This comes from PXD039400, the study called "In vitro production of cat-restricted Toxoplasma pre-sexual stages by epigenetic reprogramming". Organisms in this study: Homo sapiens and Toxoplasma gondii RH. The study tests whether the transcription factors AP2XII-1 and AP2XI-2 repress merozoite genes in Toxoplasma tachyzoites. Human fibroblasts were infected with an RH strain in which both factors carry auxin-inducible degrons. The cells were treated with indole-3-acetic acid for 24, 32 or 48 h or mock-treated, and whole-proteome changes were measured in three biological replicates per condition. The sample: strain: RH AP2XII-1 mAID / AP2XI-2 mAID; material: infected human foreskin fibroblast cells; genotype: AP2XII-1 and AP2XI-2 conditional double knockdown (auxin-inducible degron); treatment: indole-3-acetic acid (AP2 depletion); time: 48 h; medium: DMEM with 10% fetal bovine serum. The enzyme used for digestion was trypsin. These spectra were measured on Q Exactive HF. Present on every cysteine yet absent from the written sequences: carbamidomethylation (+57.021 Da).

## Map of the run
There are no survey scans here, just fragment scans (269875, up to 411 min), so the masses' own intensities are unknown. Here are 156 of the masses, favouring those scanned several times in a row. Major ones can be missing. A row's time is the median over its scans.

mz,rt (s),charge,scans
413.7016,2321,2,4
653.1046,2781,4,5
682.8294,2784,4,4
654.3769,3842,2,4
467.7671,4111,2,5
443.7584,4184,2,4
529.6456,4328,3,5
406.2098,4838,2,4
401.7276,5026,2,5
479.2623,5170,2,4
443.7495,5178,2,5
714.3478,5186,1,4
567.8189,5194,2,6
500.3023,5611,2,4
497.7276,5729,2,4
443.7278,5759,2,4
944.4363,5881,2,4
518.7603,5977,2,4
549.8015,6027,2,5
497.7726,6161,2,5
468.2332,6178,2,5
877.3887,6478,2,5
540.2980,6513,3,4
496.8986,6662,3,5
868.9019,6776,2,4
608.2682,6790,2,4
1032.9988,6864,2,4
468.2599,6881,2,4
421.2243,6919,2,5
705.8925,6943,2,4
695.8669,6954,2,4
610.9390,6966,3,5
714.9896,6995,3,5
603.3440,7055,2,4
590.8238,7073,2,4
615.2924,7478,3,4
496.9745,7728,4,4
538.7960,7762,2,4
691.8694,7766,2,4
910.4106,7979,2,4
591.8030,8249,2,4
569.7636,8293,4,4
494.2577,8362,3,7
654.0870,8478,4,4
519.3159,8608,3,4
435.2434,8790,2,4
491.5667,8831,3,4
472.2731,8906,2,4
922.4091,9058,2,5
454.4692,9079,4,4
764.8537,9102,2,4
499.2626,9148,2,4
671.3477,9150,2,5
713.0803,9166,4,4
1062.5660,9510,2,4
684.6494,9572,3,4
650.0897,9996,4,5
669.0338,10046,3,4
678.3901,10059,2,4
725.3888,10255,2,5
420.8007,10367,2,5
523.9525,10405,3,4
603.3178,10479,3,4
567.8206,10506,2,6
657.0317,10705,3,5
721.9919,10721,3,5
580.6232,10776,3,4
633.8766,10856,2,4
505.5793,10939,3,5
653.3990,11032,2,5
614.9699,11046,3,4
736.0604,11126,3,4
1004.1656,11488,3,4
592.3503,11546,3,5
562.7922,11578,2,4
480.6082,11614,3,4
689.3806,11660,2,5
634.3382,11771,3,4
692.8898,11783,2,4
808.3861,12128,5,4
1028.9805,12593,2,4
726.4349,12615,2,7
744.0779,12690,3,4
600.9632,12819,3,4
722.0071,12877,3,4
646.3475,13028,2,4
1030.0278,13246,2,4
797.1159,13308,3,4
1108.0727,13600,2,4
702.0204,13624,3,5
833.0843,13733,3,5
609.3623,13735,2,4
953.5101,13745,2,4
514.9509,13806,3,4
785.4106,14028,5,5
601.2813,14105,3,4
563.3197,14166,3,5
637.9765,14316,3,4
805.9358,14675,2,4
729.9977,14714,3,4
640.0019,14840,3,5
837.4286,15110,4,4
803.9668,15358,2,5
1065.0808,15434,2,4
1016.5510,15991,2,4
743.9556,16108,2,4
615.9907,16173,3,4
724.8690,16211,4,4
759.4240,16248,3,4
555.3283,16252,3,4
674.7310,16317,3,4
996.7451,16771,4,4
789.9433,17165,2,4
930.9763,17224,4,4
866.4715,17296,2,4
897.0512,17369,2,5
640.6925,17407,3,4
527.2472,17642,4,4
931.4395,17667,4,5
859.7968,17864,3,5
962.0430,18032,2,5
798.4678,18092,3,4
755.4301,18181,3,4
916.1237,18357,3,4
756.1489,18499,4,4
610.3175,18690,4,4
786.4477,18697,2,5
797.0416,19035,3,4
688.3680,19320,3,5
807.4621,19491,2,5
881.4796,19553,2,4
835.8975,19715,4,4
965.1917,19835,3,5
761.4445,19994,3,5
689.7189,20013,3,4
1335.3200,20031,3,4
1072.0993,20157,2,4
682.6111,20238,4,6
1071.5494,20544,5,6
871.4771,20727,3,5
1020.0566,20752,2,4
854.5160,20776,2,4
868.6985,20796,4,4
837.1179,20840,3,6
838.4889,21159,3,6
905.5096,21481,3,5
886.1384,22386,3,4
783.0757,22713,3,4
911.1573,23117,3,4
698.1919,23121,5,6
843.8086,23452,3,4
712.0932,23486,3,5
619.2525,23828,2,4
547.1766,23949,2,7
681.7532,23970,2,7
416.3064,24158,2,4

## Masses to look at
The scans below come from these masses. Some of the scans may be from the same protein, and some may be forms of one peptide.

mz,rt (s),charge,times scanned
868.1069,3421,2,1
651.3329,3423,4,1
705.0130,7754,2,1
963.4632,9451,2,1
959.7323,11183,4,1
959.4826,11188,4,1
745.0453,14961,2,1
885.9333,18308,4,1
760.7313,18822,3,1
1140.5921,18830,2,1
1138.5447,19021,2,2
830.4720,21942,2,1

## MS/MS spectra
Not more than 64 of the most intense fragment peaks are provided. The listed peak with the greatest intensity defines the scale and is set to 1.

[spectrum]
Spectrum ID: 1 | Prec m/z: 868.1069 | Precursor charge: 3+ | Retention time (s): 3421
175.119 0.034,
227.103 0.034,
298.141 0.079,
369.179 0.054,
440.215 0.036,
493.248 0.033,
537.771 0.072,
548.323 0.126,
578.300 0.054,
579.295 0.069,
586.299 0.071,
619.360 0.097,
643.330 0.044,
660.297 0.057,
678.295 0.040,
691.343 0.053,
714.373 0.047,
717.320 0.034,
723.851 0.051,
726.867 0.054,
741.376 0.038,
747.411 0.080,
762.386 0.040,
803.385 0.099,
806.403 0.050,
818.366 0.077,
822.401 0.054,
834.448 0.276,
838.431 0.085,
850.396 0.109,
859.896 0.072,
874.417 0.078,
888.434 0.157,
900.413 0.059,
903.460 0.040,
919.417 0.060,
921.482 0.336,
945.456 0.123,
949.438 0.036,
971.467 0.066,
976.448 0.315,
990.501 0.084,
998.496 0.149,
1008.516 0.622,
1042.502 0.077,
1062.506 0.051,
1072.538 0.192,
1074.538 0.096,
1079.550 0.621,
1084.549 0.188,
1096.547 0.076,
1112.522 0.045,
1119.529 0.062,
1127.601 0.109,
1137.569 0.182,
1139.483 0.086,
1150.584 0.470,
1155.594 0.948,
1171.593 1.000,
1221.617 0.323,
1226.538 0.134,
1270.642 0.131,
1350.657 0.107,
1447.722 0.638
Call: LPHSHAASSPVAPEAAASSSQAPLYR
How sure: 99%
Not ruled out: none found
Interpreted peaks: 175.119 [y1], 548.323 [y4], 619.360 [y5], 747.411 [y6], 834.448 [y7], 921.482 [y8], 1008.516 [y9], 1079.550 [y10], 1150.584 [y11], 1221.617 [y12], 1350.657 [y13], 1447.722 [y14], 643.330 [b6], 714.373 [b7], 888.434 [b9], 493.248 [b10 2+], 1084.549 [b11], 1155.594 [b12], 578.300 [b12 2+], 691.343 [b14 2+], 726.867 [b15 2+], 762.386 [b16 2+], 903.460 [y8-H2O], 990.501 [y9-H2O], 1137.569 [b12-H2O], 1127.601 [a12], 227.103 [internal-PE], 298.141 [internal-APE], 369.179 [internal-APEA], 440.215 [internal-PEAAA]

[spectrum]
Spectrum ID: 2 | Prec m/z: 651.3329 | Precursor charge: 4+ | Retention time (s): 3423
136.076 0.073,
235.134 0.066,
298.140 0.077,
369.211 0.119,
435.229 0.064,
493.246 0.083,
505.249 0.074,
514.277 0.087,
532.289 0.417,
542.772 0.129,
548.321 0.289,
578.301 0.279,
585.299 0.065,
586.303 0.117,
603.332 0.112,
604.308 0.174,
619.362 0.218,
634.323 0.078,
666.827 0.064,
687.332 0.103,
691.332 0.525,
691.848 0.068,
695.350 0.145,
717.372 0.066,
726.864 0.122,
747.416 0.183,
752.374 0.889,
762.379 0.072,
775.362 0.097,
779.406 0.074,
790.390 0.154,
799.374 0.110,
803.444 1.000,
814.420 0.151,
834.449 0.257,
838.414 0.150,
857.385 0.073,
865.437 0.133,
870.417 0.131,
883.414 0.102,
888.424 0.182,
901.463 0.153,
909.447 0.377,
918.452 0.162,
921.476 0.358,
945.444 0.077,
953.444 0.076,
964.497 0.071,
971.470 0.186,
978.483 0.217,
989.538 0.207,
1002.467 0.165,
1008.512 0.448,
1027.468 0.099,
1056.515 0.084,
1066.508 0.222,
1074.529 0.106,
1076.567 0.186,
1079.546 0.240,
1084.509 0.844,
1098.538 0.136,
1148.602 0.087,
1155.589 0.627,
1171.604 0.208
Same neutral mass as scan 1, at another charge and at about the same time. Recurring here: that scan's b16 2+, y4, y5, y6, y7, y8, y9 and y10.
Call: LPHSHAASSPVAPEAAASSSQAPLYR
How sure: 99%
Not ruled out: none found
Interpreted peaks: 548.321 [y4], 619.362 [y5], 747.416 [y6], 834.449 [y7], 921.476 [y8], 1008.512 [y9], 1079.546 [y10], 901.463 [y18 2+], 752.374 [y23 3+], 435.229 [b4], 888.424 [b9], 493.246 [b10 2+], 542.772 [b11 2+], 1155.589 [b12], 578.301 [b12 2+], 726.864 [b15 2+], 762.379 [b16 2+], 666.827 [y13-H2O 2+], 971.470 [y20-H2O 2+], 870.417 [b9-H2O], 298.140 [internal-APE], 136.076 [Imm-Y]

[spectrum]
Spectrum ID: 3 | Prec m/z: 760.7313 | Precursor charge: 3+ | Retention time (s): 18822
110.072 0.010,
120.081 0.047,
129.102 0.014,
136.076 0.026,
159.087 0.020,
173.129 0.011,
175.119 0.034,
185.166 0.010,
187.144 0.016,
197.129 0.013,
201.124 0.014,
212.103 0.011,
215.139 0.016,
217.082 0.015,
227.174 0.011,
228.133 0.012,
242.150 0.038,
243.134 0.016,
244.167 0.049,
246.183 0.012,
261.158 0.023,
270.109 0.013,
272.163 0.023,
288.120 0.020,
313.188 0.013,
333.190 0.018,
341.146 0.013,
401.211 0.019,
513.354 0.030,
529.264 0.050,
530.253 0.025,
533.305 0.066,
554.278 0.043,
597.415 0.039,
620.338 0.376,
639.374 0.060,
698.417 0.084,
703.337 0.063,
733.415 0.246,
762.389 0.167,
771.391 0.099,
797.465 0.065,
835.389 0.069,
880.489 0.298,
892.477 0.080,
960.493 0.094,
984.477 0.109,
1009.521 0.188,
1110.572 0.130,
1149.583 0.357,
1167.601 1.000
Call: IQASELEQTIGTEFLSSLSAR
How sure: 99%
Not ruled out: none found
Interpreted peaks: 175.119 [y1], 333.190 [y3], 533.305 [y5], 620.338 [y6], 733.415 [y7], 880.489 [y8], 1009.521 [y9], 1110.572 [y10], 1167.601 [y11], 242.150 [b2], 313.188 [b3], 529.264 [b5], 771.391 [b7], 1149.583 [y11-H2O], 173.129 [internal-LS-CO], 187.144 [internal-TI-CO], 197.129 [internal-TI-H2O], 201.124 [internal-LS], 215.139 [internal-TI], 217.082 [internal-SE], 243.134 [internal-EL], 261.158 [internal-FL], 270.109 [internal-ASE-H2O], 272.163 [internal-TIG], 288.120 [internal-ASE], 120.081 [Imm-F]

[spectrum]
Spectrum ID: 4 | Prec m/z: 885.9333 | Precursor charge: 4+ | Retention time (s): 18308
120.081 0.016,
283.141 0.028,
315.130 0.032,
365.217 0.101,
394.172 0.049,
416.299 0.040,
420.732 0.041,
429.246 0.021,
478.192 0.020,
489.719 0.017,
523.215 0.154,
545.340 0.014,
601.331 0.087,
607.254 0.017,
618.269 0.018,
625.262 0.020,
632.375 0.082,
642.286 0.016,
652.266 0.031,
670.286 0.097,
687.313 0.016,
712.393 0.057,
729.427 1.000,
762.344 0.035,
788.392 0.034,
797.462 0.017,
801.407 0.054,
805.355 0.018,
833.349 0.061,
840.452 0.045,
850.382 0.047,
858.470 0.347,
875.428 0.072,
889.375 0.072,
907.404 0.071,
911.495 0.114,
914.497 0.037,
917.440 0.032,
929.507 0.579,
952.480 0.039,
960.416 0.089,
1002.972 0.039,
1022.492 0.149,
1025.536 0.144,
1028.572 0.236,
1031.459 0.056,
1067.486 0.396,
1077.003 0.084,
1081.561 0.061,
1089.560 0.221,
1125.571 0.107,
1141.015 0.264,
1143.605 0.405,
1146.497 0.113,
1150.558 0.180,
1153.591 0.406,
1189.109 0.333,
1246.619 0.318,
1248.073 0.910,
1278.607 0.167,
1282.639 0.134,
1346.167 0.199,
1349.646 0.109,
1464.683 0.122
Call: QPGQEFYGAADAGAQFLRDEFVDVAEPSELRK
How sure: 99%
Not ruled out: none found
Interpreted peaks: 416.299 [y3], 545.340 [y4], 632.375 [y5], 729.427 [y6], 365.217 [y6 2+], 858.470 [y7], 929.507 [y8], 1028.572 [y9], 1143.605 [y10], 1025.536 [y17 2+], 1089.560 [y18 2+], 1153.591 [y20 2+], 1189.109 [y21 2+], 1246.619 [y22 2+], 1346.167 [y25 2+], 283.141 [b3], 687.313 [b6], 850.382 [b7], 907.404 [b8], 712.393 [y6-NH3], 840.452 [y7-H2O], 420.732 [y7-H2O 2+], 911.495 [y8-H2O], 1125.571 [y10-H2O], 394.172 [b4-NH3], 523.215 [b5-NH3], 670.286 [b6-NH3], 833.349 [b7-NH3], 889.375 [b8-H2O], 960.416 [b9-H2O], 1031.459 [b10-H2O], 1146.497 [b11-H2O], 1002.972 [b19-H2O 2+], 1067.486 [b20-H2O 2+], 1141.015 [b21-H2O 2+], 1248.073 [b23-H2O 2+], 315.130 [internal-GQE], 120.081 [Imm-F]

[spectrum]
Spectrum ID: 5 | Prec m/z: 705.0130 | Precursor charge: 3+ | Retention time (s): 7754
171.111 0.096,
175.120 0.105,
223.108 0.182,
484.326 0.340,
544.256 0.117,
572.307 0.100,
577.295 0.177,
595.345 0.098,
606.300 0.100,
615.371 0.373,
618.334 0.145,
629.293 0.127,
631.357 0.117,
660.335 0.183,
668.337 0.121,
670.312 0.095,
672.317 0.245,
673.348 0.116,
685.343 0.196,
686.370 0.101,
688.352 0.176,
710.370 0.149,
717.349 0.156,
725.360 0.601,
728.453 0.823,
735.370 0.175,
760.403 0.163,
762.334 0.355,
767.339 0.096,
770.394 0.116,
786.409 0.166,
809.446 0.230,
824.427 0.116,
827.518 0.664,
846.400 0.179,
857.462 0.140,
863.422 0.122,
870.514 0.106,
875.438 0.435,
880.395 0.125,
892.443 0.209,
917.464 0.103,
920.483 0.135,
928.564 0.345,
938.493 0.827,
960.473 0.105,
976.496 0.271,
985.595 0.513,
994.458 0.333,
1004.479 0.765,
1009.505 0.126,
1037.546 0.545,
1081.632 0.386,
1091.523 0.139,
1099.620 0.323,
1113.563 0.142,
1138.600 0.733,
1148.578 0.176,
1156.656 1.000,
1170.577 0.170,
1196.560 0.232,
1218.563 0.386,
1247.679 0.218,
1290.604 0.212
Call: RVEFVEDEVDAVGVYSGSR
How sure: 99%
Not ruled out: none found
Interpreted peaks: 175.120 [y1], 668.337 [y6], 725.360 [y7], 824.427 [y8], 631.357 [b5], 760.403 [b6], 875.438 [b7], 1004.479 [b8], 1218.563 [b10]

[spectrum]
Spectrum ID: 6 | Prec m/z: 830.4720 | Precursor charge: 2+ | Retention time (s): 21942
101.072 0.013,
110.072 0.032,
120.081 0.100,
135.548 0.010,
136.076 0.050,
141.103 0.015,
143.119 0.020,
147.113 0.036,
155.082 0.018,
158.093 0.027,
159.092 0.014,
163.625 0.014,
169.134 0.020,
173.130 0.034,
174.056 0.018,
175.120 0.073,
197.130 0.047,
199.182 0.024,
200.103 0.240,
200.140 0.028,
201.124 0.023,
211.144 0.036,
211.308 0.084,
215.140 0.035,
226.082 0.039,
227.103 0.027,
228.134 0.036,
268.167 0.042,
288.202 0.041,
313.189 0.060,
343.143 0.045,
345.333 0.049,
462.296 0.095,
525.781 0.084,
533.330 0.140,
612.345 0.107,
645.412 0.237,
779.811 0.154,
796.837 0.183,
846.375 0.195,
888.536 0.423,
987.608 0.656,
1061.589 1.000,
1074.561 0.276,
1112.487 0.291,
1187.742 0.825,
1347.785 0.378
Call: AQICSLVELLATTLK
How sure: 99%
Not ruled out: none found
Interpreted peaks: 147.113 [y1], 462.296 [y4], 533.330 [y5], 888.536 [y8], 987.608 [y9], 1187.742 [y11], 200.103 [b2], 313.189 [b3], 101.072 [Imm-Q]

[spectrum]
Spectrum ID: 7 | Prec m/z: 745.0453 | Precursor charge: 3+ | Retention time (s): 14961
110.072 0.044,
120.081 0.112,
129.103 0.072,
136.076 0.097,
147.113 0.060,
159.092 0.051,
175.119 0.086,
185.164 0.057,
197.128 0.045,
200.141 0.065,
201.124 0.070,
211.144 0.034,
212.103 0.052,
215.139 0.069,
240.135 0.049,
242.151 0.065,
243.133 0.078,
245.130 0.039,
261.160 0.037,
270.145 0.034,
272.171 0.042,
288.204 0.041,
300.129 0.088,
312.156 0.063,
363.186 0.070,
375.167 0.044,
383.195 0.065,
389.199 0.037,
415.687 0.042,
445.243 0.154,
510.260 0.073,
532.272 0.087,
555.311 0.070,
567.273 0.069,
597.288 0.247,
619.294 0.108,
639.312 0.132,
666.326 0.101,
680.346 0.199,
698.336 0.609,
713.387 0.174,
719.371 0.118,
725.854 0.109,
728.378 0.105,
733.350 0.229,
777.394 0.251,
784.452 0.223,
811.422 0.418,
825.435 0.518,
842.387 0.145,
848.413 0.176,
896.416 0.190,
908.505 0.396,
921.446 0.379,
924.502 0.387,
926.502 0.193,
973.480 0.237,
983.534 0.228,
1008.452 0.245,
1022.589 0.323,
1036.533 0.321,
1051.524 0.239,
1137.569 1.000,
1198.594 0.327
Call: ELLVSALQELESSTSNSPSNK
How sure: 65%
Not ruled out: none found
Interpreted peaks: 147.113 [y1], 261.160 [y2], 445.243 [y4], 532.272 [y5], 733.350 [y7], 921.446 [y9], 1008.452 [y10], 243.133 [b2], 983.534 [b9], 129.103 [y1-H2O], 215.139 [a2]

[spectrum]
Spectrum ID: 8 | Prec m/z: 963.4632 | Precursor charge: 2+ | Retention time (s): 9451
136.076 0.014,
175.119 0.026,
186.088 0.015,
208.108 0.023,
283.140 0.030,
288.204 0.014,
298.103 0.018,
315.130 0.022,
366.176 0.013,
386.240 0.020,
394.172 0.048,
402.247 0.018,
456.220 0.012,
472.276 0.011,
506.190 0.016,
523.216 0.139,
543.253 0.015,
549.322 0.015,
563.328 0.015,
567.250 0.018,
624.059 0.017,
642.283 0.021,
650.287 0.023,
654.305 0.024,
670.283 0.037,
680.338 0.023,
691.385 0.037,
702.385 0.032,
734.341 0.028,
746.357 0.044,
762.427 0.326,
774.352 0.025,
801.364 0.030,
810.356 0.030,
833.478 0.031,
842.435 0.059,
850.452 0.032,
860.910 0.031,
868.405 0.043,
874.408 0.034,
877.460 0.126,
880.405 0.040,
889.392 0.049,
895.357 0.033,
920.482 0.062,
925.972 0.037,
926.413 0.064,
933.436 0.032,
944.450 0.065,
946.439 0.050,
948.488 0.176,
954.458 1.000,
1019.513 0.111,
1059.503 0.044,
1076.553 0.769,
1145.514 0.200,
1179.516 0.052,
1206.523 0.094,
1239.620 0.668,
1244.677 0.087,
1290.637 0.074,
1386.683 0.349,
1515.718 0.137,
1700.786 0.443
Call: QPGQEFYGAADAGAQFLR
How sure: 99%
Not ruled out: none found
Interpreted peaks: 175.119 [y1], 288.204 [y2], 563.328 [y4], 691.385 [y6], 762.427 [y7], 877.460 [y8], 948.488 [y9], 1019.513 [y10], 1076.553 [y11], 1239.620 [y12], 1386.683 [y13], 1515.718 [y14], 1700.786 [y16], 283.140 [b3], 1059.503 [y11-NH3], 208.108 [b2-H2O], 394.172 [b4-NH3], 523.216 [b5-NH3], 670.283 [b6-NH3], 889.392 [b8-H2O], 954.458 [p-H2O 2+], 186.088 [internal-GQ], 315.130 [internal-GQE], 136.076 [Imm-Y]

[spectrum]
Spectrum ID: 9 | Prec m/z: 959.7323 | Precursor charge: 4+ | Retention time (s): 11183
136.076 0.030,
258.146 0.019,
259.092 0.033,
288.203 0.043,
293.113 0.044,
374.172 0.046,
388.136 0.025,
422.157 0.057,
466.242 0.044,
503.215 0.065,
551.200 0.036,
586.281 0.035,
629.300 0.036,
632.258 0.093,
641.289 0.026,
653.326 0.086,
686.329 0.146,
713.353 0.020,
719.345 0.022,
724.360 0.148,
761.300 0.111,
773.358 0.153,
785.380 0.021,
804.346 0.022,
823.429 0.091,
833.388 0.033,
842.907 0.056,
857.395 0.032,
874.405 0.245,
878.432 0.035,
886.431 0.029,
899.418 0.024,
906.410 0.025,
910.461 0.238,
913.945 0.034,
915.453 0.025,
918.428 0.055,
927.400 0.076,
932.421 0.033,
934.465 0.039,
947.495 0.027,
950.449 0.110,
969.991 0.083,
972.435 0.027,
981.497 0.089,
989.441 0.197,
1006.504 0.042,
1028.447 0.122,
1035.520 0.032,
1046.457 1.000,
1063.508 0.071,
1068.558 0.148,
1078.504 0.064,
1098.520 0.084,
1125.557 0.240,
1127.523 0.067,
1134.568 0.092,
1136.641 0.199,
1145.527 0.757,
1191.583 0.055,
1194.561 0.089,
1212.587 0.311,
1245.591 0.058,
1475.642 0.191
Call: SAVAEGALGTLEPHVNHAPNSTLDAAVSGSASVAYSDIR as its M+1 isotope
How sure: 55%
Not ruled out: SAVAEGALGTLEPHVN(+0.98)HAPNSTLDAAVSGSASVAYSDIR (30%)
Interpreted peaks, assuming the first: 288.203 [y2], 653.326 [y5], 724.360 [y6], 823.429 [y7], 910.461 [y8], 981.497 [y9], 1125.557 [y11], 1212.587 [y12], 258.146 [b3], 586.281 [b7], 1191.583 [b24 2+], 1194.561 [y12-H2O], 136.076 [Imm-Y]

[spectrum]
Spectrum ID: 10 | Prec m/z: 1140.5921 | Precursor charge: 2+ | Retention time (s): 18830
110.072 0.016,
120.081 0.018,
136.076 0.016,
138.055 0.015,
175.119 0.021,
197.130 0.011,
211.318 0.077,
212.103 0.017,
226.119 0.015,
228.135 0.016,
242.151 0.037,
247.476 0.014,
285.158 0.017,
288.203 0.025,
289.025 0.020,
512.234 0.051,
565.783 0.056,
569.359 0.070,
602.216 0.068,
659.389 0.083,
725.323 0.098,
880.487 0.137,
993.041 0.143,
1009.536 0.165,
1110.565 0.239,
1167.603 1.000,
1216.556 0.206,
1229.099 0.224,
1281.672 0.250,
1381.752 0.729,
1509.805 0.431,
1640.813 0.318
The same neutral mass as scan 3, at another charge and at about the same time. Shared peaks include scan 3's b2, y1, y8, y9, y10 and y11.
Call: IQASELEQTIGTEFLSSLSAR
How sure: 90%
Not ruled out: none found
Interpreted peaks: 175.119 [y1], 880.487 [y8], 1009.536 [y9], 1110.565 [y10], 1167.603 [y11], 1381.752 [y13], 1509.805 [y14], 242.151 [b2], 512.234 [b5-NH3], 120.081 [Imm-F]

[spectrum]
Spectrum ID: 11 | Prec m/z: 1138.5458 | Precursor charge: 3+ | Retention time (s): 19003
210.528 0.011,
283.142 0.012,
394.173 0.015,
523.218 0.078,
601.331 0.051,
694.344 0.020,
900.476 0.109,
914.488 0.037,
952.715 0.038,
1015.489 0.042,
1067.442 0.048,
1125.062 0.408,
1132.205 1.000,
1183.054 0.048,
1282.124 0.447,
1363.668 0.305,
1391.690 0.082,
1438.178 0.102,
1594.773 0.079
Call: QPGQEFYGAADAGAQFLRDEFVDVAEPSELR as its M+1 isotope
How sure: 55%
Not ruled out: none found
Interpreted peaks: 601.331 [y5], 900.476 [y8], 1125.062 [y20 2+], 1282.124 [y24 2+], 1363.668 [y25 2+], 283.142 [b3], 394.173 [b4-NH3], 523.218 [b5-NH3], 1132.205 [p-H2O 3+]

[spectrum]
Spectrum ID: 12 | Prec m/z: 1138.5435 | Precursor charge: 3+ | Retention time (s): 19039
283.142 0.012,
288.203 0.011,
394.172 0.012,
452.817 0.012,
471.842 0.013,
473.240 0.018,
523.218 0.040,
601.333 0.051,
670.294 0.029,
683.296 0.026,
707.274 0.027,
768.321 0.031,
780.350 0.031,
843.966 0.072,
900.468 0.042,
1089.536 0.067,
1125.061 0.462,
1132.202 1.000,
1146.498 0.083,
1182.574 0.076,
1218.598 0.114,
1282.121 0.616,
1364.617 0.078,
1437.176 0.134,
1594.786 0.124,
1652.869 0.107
Call: QPGQEFYGAADAGAQFLRDEFVDVAEPSELR as its M+1 isotope
How sure: 85%
Not ruled out: none found
Interpreted peaks: 288.203 [y2], 601.333 [y5], 900.468 [y8], 1089.536 [y19 2+], 1125.061 [y20 2+], 1182.574 [y21 2+], 1282.121 [y24 2+], 1437.176 [y26 2+], 283.142 [b3], 394.172 [b4-NH3], 523.218 [b5-NH3], 670.294 [b6-NH3], 1146.498 [b11-H2O], 1132.202 [p-H2O 3+]

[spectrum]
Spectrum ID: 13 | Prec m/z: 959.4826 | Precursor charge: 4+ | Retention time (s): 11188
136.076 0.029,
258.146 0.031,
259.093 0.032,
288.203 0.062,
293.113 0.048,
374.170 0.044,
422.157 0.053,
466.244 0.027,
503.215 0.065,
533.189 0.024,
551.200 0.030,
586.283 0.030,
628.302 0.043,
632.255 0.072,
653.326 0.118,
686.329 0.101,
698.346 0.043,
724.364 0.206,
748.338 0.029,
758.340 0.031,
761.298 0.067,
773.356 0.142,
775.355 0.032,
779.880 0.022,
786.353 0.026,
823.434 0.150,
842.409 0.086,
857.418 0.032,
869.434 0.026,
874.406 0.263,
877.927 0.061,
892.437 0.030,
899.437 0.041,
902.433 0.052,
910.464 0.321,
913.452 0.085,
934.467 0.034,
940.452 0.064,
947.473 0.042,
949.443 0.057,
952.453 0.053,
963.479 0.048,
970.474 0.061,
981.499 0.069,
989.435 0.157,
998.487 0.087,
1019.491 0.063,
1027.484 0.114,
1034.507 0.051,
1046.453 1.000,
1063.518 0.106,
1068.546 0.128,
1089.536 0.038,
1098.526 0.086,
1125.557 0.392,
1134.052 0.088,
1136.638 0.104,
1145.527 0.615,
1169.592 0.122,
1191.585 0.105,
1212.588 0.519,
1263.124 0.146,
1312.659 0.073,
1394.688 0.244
Call: SAVAEGALGTLEPHVNHAPNSTLDAAVSGSASVAYSDIR
How sure: 90%
Not ruled out: none found
Interpreted peaks: 288.203 [y2], 653.326 [y5], 724.364 [y6], 823.434 [y7], 910.464 [y8], 981.499 [y9], 1068.546 [y10], 1125.557 [y11], 1212.588 [y12], 1169.592 [y35 3+], 258.146 [b3], 586.283 [b7], 1191.585 [b24 2+], 963.479 [y9-H2O], 869.434 [b18-NH3 2+], 136.076 [Imm-Y]

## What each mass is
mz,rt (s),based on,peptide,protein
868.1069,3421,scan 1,LPHSHAASSPVAPEAAASSSQAPLYR,Beta'-coat protein (A0A7J6JZN0)
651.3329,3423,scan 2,LPHSHAASSPVAPEAAASSSQAPLYR,Beta'-coat protein (A0A7J6JZN0)
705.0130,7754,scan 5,RVEFVEDEVDAVGVYSGSR,Beta'-coat protein (A0A7J6JZN0)
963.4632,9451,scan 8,QPGQEFYGAADAGAQFLR,Beta'-coat protein (A0A7J6JZN0)
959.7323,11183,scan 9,SAVAEGALGTLEPHVNHAPNSTLDAAVSGSASVAYSDIR as its M+1 isotope (uncertain),Beta'-coat protein (A0A7J6JZN0)
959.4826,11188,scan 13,SAVAEGALGTLEPHVNHAPNSTLDAAVSGSASVAYSDIR,Beta'-coat protein (A0A7J6JZN0)
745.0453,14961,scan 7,ELLVSALQELESSTSNSPSNK (uncertain),"COG1, if the peptide is right"
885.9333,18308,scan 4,QPGQEFYGAADAGAQFLRDEFVDVAEPSELRK,Beta'-coat protein (A0A7J6JZN0)
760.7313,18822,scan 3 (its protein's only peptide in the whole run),IQASELEQTIGTEFLSSLSAR,"Ppg3, putative (B9Q1E1) (rests on one peptide)"
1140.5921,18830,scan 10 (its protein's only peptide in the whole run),IQASELEQTIGTEFLSSLSAR,"Ppg3, putative (B9Q1E1) (rests on one peptide)"
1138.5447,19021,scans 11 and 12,QPGQEFYGAADAGAQFLRDEFVDVAEPSELR as its M+1 isotope,Beta'-coat protein (A0A7J6JZN0)
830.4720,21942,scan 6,AQICSLVELLATTLK,COG1

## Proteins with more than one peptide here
- Scans 1, 2, 4, 5, 8, 9, 12 and 13: 6 peptides of Beta'-coat protein (TGRH88_042220, A0A7J6JZN0, Toxoplasma gondii). These scans cover residues 995-1059, 1120-1138 and 1210-1241 of its 1256 residues. Scan 11 may belong here too.